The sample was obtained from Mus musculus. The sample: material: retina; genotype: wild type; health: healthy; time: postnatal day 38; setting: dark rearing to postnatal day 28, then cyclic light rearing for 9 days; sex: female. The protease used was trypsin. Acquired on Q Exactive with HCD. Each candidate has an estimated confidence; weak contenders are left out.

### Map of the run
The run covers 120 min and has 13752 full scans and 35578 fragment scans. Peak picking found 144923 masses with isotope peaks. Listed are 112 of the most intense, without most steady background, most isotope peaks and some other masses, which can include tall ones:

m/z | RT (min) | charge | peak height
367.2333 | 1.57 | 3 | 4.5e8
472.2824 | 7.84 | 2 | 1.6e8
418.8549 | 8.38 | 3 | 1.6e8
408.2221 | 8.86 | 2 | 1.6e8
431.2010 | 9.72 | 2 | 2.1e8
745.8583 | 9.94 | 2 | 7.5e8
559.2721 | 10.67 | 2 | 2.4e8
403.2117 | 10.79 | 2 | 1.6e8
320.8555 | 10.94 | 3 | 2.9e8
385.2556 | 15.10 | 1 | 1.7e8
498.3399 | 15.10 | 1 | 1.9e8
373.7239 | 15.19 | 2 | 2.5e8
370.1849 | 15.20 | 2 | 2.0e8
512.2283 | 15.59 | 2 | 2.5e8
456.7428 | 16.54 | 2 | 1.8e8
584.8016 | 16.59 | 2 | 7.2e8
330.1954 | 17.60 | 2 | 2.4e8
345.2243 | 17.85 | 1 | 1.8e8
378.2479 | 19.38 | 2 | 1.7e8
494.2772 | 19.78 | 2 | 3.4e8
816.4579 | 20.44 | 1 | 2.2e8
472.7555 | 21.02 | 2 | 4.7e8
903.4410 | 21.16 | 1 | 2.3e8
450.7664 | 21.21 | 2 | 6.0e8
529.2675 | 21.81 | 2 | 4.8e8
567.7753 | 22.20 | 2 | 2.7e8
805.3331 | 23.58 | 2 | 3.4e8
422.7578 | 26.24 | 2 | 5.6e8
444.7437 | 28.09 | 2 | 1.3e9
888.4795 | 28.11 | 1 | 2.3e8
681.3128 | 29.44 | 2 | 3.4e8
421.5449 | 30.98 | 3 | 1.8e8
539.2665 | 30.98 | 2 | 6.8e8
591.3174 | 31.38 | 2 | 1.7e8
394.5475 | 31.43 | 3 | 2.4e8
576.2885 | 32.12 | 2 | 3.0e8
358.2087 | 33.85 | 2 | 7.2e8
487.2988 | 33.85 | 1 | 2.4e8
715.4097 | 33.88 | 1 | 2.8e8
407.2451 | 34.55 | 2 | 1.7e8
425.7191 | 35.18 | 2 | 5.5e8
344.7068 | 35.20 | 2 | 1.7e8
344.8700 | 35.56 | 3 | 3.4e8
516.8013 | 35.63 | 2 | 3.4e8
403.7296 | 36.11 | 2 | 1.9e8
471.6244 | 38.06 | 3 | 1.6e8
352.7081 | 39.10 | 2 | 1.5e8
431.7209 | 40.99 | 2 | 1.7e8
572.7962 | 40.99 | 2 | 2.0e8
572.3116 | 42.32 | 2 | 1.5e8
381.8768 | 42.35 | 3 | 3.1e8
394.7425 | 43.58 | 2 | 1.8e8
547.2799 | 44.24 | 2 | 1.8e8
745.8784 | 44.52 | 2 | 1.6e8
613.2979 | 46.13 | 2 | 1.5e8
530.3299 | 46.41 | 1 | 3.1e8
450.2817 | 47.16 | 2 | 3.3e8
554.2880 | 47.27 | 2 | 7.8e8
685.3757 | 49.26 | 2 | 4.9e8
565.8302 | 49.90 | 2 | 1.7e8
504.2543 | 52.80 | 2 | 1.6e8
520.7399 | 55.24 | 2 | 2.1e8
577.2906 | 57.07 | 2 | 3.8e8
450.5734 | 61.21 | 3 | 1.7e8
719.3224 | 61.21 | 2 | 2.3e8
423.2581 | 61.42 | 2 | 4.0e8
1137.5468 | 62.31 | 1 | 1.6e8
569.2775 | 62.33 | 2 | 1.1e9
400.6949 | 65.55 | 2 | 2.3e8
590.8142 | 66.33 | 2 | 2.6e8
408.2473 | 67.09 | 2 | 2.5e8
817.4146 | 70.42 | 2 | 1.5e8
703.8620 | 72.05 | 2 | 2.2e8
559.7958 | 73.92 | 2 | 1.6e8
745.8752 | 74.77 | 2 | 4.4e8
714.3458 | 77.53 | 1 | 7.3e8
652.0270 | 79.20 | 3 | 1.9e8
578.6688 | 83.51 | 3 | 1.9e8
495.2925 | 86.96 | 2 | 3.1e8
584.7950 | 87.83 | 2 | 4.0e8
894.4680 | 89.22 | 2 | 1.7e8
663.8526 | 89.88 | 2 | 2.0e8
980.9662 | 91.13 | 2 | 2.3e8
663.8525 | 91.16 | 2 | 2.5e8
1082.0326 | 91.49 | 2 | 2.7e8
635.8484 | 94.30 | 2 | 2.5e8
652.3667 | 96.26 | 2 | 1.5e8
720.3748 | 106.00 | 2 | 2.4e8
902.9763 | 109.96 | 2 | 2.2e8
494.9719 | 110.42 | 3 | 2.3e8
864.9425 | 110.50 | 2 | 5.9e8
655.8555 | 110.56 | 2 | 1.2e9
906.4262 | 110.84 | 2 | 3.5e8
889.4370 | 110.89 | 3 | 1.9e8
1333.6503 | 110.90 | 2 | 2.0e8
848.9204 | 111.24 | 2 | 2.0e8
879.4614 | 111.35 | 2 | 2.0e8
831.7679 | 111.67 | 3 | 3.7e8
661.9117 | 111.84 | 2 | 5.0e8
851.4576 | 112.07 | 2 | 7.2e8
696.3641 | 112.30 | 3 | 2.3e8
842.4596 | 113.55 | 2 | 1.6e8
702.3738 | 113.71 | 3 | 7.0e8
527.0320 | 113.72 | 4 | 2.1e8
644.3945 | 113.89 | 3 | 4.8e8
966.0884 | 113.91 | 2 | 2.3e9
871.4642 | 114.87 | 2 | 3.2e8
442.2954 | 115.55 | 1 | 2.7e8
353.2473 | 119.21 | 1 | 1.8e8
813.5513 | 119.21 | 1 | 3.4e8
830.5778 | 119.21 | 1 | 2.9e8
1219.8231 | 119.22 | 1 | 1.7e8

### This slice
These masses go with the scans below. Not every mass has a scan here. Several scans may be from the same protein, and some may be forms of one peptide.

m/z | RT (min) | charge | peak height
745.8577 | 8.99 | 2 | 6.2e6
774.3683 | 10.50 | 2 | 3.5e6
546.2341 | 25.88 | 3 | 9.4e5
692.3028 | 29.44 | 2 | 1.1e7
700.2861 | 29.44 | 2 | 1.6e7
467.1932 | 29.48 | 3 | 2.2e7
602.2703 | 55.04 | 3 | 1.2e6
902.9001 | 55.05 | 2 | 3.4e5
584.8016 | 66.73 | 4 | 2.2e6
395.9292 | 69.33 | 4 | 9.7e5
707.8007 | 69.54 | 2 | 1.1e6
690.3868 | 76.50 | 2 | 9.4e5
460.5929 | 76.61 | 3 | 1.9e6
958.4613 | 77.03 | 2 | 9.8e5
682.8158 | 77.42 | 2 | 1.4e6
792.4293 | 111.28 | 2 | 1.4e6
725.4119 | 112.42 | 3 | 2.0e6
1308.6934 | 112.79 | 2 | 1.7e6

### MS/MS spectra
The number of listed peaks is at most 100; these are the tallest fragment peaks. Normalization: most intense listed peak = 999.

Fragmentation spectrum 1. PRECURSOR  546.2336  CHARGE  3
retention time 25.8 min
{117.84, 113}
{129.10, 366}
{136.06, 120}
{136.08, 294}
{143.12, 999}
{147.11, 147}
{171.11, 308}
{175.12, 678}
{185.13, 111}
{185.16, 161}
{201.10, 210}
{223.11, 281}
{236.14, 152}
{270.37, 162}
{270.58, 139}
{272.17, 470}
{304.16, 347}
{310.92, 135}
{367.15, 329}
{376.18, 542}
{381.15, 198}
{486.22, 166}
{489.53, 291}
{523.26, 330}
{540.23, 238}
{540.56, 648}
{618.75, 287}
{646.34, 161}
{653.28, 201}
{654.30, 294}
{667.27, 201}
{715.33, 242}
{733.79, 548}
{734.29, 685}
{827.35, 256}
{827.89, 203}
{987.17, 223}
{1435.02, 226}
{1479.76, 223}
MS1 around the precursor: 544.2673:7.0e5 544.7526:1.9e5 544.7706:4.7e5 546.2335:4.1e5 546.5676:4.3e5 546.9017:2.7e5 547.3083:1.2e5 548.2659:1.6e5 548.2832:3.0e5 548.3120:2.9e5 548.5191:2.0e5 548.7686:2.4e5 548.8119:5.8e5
Likeliest peptide: AVTEQGHELSNEER with a calcium ion in place of two protons (+37.947 Da); the site is not settled
How sure: 40%
Source protein: 14-3-3 protein beta/alpha (Ywhab, Q9CQV8), if the peptide is right
Annotation:
143.12,a2
734.29,y12²⁺ M+1
175.12,y1
540.56,precursor-NH3³⁺
733.79,y12²⁺
304.16,y2
171.11,b2
489.53,y12³⁺
618.75,y10²⁺
540.23,precursor-H2O³⁺
667.27,b12²⁺

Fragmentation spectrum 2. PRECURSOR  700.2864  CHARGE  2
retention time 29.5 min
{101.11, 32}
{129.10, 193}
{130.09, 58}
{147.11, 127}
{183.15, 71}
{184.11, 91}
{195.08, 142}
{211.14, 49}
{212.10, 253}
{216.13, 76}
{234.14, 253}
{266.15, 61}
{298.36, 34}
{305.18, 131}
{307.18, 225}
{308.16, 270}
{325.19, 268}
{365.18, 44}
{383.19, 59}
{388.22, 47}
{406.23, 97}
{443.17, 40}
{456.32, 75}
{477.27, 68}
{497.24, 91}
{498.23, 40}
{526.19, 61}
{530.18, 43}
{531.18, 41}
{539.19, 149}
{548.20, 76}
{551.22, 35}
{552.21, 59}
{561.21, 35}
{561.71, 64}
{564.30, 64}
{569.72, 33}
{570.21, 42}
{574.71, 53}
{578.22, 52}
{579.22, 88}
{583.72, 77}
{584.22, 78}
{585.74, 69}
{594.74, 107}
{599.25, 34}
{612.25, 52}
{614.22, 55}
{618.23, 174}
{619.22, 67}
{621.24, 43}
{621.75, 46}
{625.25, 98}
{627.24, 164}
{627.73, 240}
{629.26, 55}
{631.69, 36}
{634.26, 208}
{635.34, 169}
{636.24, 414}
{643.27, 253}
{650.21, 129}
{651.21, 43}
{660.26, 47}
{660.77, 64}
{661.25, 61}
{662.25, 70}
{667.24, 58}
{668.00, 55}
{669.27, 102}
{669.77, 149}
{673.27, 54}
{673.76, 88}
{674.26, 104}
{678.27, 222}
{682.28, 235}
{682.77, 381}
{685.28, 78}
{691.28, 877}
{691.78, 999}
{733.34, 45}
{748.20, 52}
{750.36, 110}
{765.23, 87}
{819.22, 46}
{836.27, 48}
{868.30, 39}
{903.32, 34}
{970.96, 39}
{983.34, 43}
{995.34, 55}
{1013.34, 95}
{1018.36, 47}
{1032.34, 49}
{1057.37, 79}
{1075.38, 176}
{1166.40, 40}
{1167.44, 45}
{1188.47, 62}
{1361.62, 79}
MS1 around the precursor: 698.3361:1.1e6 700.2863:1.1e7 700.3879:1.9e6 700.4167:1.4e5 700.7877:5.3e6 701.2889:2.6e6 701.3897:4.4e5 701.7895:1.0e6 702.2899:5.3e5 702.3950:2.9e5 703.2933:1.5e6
Likeliest peptide: NPLGDDDASATASK, carrying a calcium ion in place of two protons (+37.947 Da) at an undetermined site
How sure: 90%
Source protein: Rhodopsin (Rho, P15409)
Annotation:
691.78,precursor-NH3²⁺
691.28,precursor-H2O²⁺
308.16,b3-NH3
325.19,b3
643.27,y13²⁺
234.14,y2
212.10,b2
307.18,b3-H2O
634.26,y13-H2O²⁺
129.10,y1-H2O
1075.38,y11
635.34,y7
195.08,b2-NH3
305.18,y3
650.21,b6
147.11,y1
750.36,y8
594.74,y12²⁺
406.23,y4
497.24,b5
184.11,a2
765.23,b7
1057.37,y11-H2O
216.13,y2-H2O
183.15,int(PL-CO)
585.74,y12-H2O²⁺
477.27,y5
564.30,y6
1188.47,y12
383.19,int(PLGD)
130.09,y1-NH3
748.20,b7-NH3
211.14,int(PL)
836.27,b8
388.22,y4-H2O
1018.36,y10
733.34,y8-NH3
365.18,b4-NH3
443.17,y9-H2O²⁺
101.11,imm(K)

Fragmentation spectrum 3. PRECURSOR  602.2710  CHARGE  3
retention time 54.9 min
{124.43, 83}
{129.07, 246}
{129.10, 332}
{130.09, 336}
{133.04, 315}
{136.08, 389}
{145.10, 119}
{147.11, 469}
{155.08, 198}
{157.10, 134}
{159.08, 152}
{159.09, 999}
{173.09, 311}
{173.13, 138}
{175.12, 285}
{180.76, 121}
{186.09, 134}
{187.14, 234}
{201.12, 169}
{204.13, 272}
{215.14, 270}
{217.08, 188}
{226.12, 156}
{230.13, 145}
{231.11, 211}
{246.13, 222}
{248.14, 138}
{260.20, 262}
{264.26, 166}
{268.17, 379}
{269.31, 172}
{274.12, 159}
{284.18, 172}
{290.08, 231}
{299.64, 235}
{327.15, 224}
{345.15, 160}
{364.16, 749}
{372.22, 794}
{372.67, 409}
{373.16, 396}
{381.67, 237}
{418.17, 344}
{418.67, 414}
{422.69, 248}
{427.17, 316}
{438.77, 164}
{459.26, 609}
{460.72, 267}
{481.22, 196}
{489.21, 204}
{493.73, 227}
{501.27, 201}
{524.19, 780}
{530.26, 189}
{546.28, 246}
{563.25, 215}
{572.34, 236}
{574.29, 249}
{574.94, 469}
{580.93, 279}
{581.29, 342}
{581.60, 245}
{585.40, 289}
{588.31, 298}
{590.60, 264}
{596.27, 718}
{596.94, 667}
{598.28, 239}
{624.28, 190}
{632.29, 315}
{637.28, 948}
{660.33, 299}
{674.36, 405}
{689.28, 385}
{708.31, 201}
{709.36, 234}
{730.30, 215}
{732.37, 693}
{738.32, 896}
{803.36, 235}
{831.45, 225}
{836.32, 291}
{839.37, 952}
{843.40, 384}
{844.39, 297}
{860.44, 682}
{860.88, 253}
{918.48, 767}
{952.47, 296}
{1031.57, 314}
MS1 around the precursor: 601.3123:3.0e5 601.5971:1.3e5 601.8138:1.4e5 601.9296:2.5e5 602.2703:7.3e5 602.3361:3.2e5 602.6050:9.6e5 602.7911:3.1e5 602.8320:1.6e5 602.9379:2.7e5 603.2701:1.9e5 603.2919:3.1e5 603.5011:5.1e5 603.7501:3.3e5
Likeliest peptide: QFRNC(+57.02)M(+15.99)LTTLC(+57.02)C(+57.02)GK
How sure: 99%
Source protein: Rhodopsin (Rho, P15409)
Annotation:
839.37,y7
637.28,y5
738.32,y6
524.19,y4
364.16,y3
596.27,precursor-H2O³⁺
147.11,y1
689.28,b5-NH3
418.17,b6-H2O²⁺
130.09,y1-NH3
129.10,y1-H2O
427.17,b6²⁺
133.04,imm(C(cam))
632.29,b10-H2O²⁺
952.47,y8
836.32,b6-NH3
204.13,y2
546.28,b4
345.15,b5-NH3²⁺
248.14,a2

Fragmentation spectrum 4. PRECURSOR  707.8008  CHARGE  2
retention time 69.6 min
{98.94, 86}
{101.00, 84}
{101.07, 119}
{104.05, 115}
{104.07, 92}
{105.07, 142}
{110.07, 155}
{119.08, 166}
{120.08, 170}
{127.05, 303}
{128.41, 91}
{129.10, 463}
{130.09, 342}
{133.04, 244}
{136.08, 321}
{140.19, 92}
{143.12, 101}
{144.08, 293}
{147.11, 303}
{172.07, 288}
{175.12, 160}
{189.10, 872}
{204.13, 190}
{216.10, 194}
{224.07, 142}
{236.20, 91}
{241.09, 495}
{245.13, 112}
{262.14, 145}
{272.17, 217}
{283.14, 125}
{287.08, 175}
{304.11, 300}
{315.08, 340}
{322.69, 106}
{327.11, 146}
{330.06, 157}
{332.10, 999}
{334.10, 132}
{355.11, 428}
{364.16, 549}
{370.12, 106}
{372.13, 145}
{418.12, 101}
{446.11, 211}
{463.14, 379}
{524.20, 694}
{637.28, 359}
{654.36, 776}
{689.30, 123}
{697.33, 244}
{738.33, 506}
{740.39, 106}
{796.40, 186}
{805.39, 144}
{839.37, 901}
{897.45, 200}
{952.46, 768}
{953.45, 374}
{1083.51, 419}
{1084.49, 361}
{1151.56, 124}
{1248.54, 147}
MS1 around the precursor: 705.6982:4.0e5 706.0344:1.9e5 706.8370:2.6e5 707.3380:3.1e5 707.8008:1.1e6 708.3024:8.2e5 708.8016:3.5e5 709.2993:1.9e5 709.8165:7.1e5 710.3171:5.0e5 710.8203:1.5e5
Against scan 3, the neutral mass is about 390.20 Da lighter. Recurring here: scan 3's y1, y2, y3, y4, y5, y6, y7 and y8.
Likeliest peptide: (+57.02)-NC(+57.02)MLTTLC(+57.02)C(+57.02)GK
How sure: 85%
Source protein: Rhodopsin (Rho, P15409)
Annotation:
332.10,b2
839.37,y7
952.46,y8
524.20,y4
364.16,y3
738.33,y6
129.10,y1-H2O
1083.51,y9
463.14,b3
637.28,y5
130.09,y1-NH3
315.08,b2-NH3
147.11,y1
304.11,a2
144.08,a1
172.07,b1
133.04,imm(C(cam))
446.11,b3-NH3
204.13,y2
104.05,imm(M)
245.13,int(ML)

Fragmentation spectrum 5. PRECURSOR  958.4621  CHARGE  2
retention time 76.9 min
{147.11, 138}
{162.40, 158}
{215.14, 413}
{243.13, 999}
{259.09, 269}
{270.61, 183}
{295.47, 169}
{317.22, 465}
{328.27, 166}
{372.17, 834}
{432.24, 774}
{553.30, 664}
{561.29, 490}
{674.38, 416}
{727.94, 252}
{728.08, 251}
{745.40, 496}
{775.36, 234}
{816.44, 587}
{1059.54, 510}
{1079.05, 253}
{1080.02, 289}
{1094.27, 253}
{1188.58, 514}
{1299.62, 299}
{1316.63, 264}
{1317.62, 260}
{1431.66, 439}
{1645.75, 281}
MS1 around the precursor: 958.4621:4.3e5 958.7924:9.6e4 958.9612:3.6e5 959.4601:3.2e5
Likeliest peptide: not identified

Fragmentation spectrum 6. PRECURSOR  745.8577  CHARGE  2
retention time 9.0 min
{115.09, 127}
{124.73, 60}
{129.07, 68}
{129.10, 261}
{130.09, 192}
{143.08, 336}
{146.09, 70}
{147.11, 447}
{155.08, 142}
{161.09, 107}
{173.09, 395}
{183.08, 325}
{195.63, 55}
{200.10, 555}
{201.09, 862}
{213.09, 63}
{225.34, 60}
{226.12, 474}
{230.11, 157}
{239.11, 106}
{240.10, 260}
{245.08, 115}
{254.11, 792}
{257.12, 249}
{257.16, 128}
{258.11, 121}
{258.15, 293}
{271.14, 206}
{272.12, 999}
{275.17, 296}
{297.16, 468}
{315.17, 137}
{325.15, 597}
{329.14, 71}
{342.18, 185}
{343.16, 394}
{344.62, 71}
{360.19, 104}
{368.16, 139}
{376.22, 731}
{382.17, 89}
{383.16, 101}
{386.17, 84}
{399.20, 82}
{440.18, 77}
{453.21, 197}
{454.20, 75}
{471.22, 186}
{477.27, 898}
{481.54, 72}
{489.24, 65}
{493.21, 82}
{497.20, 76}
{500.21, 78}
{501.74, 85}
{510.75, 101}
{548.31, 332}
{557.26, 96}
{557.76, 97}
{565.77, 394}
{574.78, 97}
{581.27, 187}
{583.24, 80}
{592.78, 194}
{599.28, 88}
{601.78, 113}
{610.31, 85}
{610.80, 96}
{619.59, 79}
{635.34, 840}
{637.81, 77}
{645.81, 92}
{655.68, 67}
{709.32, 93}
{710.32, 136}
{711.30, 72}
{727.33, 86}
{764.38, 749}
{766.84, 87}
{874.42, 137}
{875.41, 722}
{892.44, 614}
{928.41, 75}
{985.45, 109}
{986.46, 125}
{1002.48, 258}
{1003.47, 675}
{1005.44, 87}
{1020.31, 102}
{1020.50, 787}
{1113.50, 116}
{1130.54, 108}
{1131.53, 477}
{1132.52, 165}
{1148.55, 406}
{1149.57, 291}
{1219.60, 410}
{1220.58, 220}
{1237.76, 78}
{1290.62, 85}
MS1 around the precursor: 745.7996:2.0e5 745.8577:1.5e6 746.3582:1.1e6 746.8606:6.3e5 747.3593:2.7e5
Likeliest peptide: EAAAQQQESATTQK
How sure: 99%
Source protein: Rhodopsin (Rho, P15409)
Annotation:
272.12,b3
477.27,y4
201.09,b2
635.34,y6
254.11,b3-H2O
1020.50,y9
764.38,y7
376.22,y3
875.41,y8-NH3
1003.47,y9-NH3
892.44,y8
325.15,b4-H2O
200.10,int(AQ)
1131.53,y10-NH3
147.11,y1
1219.60,y11
1148.55,y10
173.09,a2
343.16,b4
565.77,y10-H2O²⁺
143.08,int(AA)
548.31,y5
183.08,b2-H2O
275.17,y2
258.15,y2-NH3
129.10,y1-H2O
240.10,int(QE-H2O)
1002.48,y9-H2O
257.12,int(QQ)
271.14,int(AAQ)
453.21,b5-H2O
130.09,y1-NH3
581.27,b6-H2O
471.22,b5
342.18,int(AAAQ)
230.11,int(TQ)
874.42,y8-H2O
315.17,a4
257.16,y2-H2O
115.09,int(AA-CO)
258.11,int(QE)
601.78,y11-NH3²⁺
1130.54,y10-H2O
510.75,y9²⁺
574.78,y10²⁺
709.32,b7-H2O
645.81,y12²⁺
599.28,b6
727.33,b7
610.31,y11²⁺
1290.62,y12
501.74,y9-H2O²⁺
454.20,b5-NH3

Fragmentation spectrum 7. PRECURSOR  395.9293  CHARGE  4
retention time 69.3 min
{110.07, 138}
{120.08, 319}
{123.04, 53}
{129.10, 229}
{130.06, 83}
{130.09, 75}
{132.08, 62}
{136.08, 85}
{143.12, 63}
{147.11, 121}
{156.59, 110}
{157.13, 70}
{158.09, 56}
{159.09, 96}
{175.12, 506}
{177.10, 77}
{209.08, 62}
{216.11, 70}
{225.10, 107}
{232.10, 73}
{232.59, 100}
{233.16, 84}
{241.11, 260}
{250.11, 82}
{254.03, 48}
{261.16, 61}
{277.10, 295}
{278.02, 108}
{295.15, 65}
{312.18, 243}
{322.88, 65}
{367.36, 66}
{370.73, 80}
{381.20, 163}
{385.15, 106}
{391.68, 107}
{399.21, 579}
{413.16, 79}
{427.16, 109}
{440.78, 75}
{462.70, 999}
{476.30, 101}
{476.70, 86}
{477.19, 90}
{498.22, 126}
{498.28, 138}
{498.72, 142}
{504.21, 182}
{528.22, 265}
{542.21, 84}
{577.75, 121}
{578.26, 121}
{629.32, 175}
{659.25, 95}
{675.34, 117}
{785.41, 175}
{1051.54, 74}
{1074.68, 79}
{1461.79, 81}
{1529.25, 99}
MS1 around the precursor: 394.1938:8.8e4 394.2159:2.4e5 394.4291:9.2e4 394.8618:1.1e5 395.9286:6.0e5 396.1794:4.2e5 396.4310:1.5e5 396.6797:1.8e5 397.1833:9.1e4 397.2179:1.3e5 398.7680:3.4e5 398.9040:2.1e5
Likeliest peptide: no peptide assigned

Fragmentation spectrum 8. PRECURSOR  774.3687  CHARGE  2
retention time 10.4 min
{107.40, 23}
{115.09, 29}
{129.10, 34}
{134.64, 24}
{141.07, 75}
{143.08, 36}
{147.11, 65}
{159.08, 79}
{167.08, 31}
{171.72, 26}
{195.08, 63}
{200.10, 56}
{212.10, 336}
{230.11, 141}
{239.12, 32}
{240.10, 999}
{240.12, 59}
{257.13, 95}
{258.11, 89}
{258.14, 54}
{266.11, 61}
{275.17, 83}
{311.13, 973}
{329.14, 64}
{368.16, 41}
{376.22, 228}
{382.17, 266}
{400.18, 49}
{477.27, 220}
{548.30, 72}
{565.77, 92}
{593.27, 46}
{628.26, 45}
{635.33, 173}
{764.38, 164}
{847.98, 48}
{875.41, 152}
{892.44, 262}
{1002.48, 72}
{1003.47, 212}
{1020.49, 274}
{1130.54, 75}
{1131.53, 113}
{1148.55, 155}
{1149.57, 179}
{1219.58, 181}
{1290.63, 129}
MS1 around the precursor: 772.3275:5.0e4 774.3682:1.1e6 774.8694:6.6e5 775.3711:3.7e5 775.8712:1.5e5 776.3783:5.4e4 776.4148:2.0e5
Likeliest peptide: E(+57.02)AAAQQQESATTQK
How sure: 45%
Alternative assignments: (+57.02)-EAAAQQQESATTQK (prob. 5%)
Same sequence; the site is what is uncertain.
Source protein: Rhodopsin (Rho, P15409), if the peptide is right
Annotation for the first candidate:
240.10,b2-H2O
311.13,b3-H2O
1020.49,y9
382.17,b4-H2O
892.44,y8
376.22,y3
477.27,y4
1003.47,y9-NH3
1219.58,y11
635.33,y6
764.38,y7
1148.55,y10
875.41,y8-NH3
230.11,a2
1290.63,y12
1131.53,y10-NH3
257.13,int(QQ)
565.77,y10-H2O²⁺
258.11,b2
275.17,y2
159.08,a1
1130.54,y10-H2O
548.30,y5
1002.48,y9-H2O
147.11,y1
329.14,b3
200.10,int(AQ)
258.14,y2-NH3
400.18,b4
143.08,int(AA)
129.10,y1-H2O
115.09,int(AA-CO)

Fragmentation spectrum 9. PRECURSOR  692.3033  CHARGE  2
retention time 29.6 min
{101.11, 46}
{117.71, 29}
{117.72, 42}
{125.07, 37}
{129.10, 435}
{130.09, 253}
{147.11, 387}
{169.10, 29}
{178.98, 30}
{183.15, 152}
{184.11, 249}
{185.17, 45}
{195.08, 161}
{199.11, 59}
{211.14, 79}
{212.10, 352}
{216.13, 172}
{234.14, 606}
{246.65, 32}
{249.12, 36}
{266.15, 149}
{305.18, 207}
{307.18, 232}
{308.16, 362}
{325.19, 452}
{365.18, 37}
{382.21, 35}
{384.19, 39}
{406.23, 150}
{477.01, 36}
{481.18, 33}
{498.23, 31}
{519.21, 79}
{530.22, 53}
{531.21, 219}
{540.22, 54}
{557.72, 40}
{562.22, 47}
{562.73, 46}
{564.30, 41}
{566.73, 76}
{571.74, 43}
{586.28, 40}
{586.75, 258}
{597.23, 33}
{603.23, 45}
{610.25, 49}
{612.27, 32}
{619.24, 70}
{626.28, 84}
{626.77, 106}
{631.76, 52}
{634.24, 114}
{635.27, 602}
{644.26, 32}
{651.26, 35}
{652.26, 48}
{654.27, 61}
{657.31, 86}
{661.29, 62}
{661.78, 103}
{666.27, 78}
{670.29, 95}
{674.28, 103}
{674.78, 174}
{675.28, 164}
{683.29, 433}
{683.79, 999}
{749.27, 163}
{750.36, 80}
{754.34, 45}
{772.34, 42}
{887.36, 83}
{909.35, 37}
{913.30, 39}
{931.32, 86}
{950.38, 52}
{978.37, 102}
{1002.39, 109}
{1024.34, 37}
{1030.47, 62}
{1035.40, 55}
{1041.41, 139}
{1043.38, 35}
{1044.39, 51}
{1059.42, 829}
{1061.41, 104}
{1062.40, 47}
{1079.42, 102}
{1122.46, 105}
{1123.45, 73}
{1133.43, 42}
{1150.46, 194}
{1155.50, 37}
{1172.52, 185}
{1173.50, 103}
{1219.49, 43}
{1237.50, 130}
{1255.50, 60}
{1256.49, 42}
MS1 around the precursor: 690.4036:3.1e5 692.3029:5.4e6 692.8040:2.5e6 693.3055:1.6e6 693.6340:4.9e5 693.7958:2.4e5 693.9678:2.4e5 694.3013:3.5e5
Relative to scan 2, this peptide measures about 15.97 Da lighter. Shared peaks include scan 2's b2, b3, y1, y2, y3, y4, y6 and y8. Moved by the same mass: scan 2's b6 to 634.24, b7 to 749.27, y10 to 1002.39, y11 to 1059.42, y12 to 1172.52.
Likeliest peptide: NPLGDDDASATASK + a sodium ion in place of a proton (+21.982 Da) (site open)
How sure: 90%
Source protein: Rhodopsin (Rho, P15409)
Annotation:
683.79,precursor-NH3²⁺
1059.42,y11
234.14,y2
635.27,y13²⁺
325.19,b3
129.10,y1-H2O
683.29,precursor-H2O²⁺
147.11,y1
308.16,b3-NH3
212.10,b2
586.75,y12²⁺
130.09,y1-NH3
184.11,a2
307.18,b3-H2O
305.18,y3
1150.46,b12
1172.52,y12
216.13,y2-H2O
749.27,b7
195.08,b2-NH3
183.15,int(PL-CO)
406.23,y4
1041.41,y11-H2O
1237.50,b13
634.24,b6
1002.39,y10
626.77,y13-NH3²⁺
1122.46,a12
1061.41,b11-H2O
1079.42,b11
978.37,b10
626.28,y13-H2O²⁺
750.36,y8
211.14,int(PL)
519.21,b5
530.22,y11²⁺
950.38,a10
1062.40,b11-NH3
101.11,imm(K)
1219.49,b13-H2O
1133.43,b12-NH3
564.30,y6
1155.50,y12-NH3
365.18,b4-NH3
382.21,b4

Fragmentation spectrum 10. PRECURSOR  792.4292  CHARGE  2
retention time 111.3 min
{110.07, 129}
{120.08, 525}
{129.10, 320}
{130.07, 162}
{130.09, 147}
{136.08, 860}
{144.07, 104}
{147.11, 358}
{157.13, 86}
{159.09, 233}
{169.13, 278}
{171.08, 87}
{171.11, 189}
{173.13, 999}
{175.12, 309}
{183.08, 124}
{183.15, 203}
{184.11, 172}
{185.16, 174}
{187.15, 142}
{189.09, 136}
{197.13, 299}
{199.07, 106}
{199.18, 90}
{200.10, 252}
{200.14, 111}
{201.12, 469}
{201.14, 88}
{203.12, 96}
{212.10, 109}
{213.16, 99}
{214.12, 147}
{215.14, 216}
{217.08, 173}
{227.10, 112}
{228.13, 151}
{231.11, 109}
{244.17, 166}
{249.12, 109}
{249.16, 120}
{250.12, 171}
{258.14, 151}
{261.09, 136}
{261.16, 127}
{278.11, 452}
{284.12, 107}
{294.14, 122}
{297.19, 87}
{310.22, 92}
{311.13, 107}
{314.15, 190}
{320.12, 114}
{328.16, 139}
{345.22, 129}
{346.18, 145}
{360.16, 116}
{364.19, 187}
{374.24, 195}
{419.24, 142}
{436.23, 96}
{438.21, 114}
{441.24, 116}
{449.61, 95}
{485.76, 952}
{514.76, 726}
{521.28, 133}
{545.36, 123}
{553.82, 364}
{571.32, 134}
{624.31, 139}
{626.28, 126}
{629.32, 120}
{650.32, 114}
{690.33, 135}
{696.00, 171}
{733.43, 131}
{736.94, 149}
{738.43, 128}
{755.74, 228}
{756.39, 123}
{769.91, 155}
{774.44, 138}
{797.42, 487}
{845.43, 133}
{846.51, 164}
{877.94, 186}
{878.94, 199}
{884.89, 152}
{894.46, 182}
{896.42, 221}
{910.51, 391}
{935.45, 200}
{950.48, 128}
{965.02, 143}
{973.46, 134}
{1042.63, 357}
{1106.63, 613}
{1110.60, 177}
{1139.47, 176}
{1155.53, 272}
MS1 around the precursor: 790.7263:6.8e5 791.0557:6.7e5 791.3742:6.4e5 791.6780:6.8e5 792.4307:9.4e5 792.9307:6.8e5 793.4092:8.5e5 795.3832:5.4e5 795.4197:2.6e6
Likeliest peptide: SIYNPVIYIM(+15.99)LNK
How sure: 99%
Source protein: Rhodopsin (Rho, P15409)
Annotation:
173.13,a2
136.08,imm(Y)
1106.63,y9
797.42,y6
201.12,b2
910.51,y7
553.82,y9²⁺
147.11,y1
1042.63,y9-CH4SO
129.10,y1-H2O
374.24,y3
364.19,b3
846.51,y7-CH4SO
130.09,y1-NH3
346.18,b3-H2O
521.28,y4
733.43,y6-CH4SO
261.16,y2
310.22,int(PVI)

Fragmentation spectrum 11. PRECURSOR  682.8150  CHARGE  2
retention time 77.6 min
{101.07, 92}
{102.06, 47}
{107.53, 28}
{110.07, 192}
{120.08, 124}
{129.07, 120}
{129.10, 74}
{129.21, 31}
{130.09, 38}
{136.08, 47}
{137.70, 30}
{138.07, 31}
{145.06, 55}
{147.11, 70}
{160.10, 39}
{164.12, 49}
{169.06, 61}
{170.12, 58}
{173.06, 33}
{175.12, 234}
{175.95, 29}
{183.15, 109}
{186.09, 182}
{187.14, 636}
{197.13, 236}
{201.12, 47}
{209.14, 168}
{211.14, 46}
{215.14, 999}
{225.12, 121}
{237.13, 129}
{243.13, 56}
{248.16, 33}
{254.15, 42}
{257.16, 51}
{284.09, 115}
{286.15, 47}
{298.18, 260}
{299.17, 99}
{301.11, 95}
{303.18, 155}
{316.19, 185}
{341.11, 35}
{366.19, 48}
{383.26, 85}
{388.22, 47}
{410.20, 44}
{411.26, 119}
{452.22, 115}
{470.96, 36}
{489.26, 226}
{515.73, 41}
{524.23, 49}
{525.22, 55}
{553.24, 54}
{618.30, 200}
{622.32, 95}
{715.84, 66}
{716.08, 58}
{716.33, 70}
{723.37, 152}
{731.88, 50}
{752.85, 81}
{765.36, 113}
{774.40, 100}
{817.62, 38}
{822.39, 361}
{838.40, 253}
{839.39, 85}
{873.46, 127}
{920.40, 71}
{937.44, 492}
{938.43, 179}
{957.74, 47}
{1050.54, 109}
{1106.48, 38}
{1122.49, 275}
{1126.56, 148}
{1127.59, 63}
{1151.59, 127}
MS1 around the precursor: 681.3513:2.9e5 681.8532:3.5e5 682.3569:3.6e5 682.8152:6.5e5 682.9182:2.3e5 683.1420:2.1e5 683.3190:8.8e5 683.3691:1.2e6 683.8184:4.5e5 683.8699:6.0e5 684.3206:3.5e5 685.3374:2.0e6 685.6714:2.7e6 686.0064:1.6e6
Likeliest peptide: EIGQDGFEWQR
How sure: 99%
Source protein: Microtubule-associated protein (Map4, E9PZ43)
Annotation:
215.14,a2
822.39,y6
1122.49,y9
175.12,y1
489.26,y3
618.30,y4
303.18,y2
120.08,imm(F)
225.12,b2-H2O
765.36,y5
299.17,int(IGQ)
301.11,int(GQD)
101.07,imm(Q)
920.40,y7-NH3
243.13,b2
525.22,b5-H2O
553.24,y9-NH3²⁺
524.23,y8-H2O²⁺
102.06,a1
286.15,y2-NH3
410.20,b4-H2O
Probably mixed in: TLTIVDTGIGM(+15.99)TK, 2+, precursor 683.37. Ions: y1 147.11, y2 248.16, b3 316.19, y4 452.22, y6 622.32, y7 723.37, y11 1151.59

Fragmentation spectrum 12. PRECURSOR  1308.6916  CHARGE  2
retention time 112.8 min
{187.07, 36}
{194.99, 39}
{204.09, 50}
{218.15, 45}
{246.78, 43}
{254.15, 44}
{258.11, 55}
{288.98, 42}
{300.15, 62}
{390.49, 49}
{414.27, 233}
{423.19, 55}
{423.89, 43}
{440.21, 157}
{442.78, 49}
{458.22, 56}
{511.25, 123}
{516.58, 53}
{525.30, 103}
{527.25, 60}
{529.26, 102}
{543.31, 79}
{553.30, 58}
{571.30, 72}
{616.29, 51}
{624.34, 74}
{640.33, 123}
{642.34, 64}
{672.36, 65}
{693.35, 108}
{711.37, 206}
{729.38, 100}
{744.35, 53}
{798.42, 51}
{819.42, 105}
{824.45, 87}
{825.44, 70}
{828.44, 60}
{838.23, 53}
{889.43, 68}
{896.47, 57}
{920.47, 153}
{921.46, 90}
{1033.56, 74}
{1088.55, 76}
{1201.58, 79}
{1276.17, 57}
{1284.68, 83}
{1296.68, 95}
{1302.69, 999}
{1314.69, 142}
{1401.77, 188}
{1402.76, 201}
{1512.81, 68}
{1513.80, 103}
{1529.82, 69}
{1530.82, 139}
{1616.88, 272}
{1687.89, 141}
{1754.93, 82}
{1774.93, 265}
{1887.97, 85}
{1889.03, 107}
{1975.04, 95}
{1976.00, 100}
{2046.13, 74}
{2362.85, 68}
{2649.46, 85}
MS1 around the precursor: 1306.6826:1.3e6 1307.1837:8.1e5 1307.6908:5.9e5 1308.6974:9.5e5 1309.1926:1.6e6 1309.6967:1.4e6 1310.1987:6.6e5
Likeliest peptide: LSAGELASLSASQVPTALTFEEPVAK
How sure: 99%
Source protein: Microtubule-associated protein (Map4, E9PZ43)
Annotation:
1302.69,y12
1616.88,y15
1774.93,y17
414.27,y4
711.37,b8-H2O
1402.76,y13 M+1
1401.77,y13
440.21,b5-H2O
920.47,y8
1314.69,b14
1687.89,y16
819.42,y7
525.30,y5-H2O
1513.80,b16 M+1
729.38,b8
1975.04,y19
1296.68,b14-H2O
824.45,b9-H2O
1887.97,y18
1284.68,y12-H2O
543.31,y5
1033.56,y9
624.34,b7-H2O
571.30,b6
1529.82,y14
1512.81,b16
672.36,y6
642.34,b7
300.15,int(GEL)
553.30,b6-H2O
458.22,b5
258.11,int(AGE)
218.15,y2
254.15,b3-H2O
187.07,int(GE)

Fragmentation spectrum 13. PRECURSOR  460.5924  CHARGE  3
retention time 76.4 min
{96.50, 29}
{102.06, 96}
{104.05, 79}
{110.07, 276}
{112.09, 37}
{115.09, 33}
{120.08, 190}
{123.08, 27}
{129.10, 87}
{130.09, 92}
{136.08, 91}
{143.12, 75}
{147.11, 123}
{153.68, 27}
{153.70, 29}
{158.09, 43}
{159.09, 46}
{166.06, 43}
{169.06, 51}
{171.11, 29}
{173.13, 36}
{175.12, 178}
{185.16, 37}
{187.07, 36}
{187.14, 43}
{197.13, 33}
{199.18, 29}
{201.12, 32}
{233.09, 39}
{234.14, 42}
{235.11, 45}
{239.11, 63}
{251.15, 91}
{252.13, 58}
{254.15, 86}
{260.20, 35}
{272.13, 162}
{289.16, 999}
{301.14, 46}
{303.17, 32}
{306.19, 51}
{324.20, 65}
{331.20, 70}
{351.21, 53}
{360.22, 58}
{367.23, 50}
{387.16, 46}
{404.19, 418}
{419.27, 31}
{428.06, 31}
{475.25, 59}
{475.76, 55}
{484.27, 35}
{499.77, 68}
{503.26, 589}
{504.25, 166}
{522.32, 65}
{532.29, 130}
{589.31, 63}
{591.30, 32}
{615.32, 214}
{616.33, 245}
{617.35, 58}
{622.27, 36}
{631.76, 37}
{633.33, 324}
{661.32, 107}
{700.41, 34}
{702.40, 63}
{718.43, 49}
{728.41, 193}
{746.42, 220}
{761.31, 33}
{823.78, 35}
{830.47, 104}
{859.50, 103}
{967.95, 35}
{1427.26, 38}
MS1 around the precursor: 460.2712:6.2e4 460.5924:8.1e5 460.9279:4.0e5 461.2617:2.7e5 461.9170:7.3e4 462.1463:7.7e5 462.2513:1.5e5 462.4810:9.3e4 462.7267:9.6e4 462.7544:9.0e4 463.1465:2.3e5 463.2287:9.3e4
Likeliest peptide: EGIIHTLIVDNR
How sure: 99%
Source protein: Fas apoptotic inhibitory molecule 1 (Faim, Q9WUD8)
Annotation:
289.16,y2
503.26,y4
404.19,y3
633.33,b6-H2O
110.07,imm(H)
616.33,y5
746.42,b7-H2O
175.12,y1
272.13,y2-NH3
532.29,b5-H2O
830.47,y7
859.50,b8-H2O
102.06,a1
251.15,int(IH)
143.12,int(GI-CO)
239.11,int(HT)
252.13,y4²⁺
617.35,y11-NH3²⁺
169.06,b2-H2O
387.16,y3-NH3
158.09,y1-NH3
112.09,imm(R-NH3)
187.07,b2
484.27,y8²⁺
171.11,int(GI)

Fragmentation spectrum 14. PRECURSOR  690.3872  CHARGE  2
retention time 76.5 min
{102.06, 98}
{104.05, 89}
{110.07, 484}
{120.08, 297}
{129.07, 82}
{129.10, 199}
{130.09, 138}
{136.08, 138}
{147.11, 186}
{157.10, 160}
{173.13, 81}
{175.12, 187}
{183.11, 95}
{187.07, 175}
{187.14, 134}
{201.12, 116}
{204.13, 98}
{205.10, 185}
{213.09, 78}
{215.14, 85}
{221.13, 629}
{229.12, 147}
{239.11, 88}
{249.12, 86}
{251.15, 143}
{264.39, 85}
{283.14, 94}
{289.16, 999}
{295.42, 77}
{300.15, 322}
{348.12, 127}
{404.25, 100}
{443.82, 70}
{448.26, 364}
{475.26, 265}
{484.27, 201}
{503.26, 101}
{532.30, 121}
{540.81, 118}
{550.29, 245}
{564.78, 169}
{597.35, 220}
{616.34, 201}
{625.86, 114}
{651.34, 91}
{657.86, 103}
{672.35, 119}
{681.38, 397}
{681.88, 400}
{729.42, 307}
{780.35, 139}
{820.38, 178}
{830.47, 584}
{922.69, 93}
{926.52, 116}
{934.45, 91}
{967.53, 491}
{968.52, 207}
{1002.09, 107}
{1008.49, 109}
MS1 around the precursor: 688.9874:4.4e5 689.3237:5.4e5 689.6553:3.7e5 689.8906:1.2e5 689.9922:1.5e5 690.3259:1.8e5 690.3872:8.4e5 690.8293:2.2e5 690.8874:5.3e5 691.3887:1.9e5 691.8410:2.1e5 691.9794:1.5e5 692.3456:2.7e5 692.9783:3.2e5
The same neutral mass as scan 13, in a different charge state and at about the same time. Recurring here: scan 13's b2, y1, y2, y4, y5, y7 and y8²⁺.
Likeliest peptide: EGIIHTLIVDNR
How sure: 99%
Source protein: Fas apoptotic inhibitory molecule 1 (Faim, Q9WUD8)
Annotation:
289.16,y2
830.47,y7
967.53,y8
110.07,imm(H)
681.88,precursor-NH3²⁺
681.38,precursor-H2O²⁺
300.15,b3
729.42,y6
475.26,y8-H2O²⁺
550.29,b5
597.35,y10²⁺
484.27,y8²⁺
616.34,y5
175.12,y1
187.07,b2
251.15,int(IH)
187.14,int(TL-CO)
540.81,y9²⁺
625.86,y11²⁺
503.26,y4
102.06,a1
651.34,b6
239.11,int(HT)
215.14,int(TL)

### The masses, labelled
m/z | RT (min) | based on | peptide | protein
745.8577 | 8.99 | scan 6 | EAAAQQQESATTQK | Rho
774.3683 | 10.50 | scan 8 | E(+57.02)AAAQQQESATTQK (only a guess) | Rho, if the peptide is right
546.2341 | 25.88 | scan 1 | AVTEQGHELSNEER with a calcium ion in place of two protons (+37.947 Da); the site is not settled (only a guess) | Ywhab, if the peptide is right
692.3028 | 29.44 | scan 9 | NPLGDDDASATASK with a sodium ion in place of a proton (+21.982 Da); the site is not settled | Rho
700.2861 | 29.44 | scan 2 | NPLGDDDASATASK plus a calcium ion in place of two protons (+37.947 Da), site not determined | Rho
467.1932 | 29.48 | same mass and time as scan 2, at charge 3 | NPLGDDDASATASK + a calcium ion in place of two protons (+37.947 Da) (site open) | Rho
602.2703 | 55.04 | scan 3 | QFRNC(+57.02)M(+15.99)LTTLC(+57.02)C(+57.02)GK | Rho
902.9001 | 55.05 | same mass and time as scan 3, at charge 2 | QFRNC(+57.02)M(+15.99)LTTLC(+57.02)C(+57.02)GK | Rho
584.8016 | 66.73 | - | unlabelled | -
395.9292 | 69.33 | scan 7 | unlabelled | -
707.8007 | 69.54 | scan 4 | (+57.02)-NC(+57.02)MLTTLC(+57.02)C(+57.02)GK | Rho
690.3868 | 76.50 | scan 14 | EGIIHTLIVDNR | Faim
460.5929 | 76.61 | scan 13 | EGIIHTLIVDNR | Faim
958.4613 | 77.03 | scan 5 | unlabelled | -
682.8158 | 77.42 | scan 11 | EIGQDGFEWQR | Map4
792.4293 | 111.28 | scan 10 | SIYNPVIYIM(+15.99)LNK | Rho
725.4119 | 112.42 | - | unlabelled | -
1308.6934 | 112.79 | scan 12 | LSAGELASLSASQVPTALTFEEPVAK | Map4

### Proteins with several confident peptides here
- Scans 2, 3, 4, 6, 9 and 10: 5 peptides of Rhodopsin (Rho, P15409). These scans cover residues 232-245 and 299-339 of its 348 residues. Scan 8 may belong here too.
- Scans 11 and 12: 2 peptides of Microtubule-associated protein (Map4, E9PZ43). These scans cover residues 37-47 and 365-390 of its 933 residues.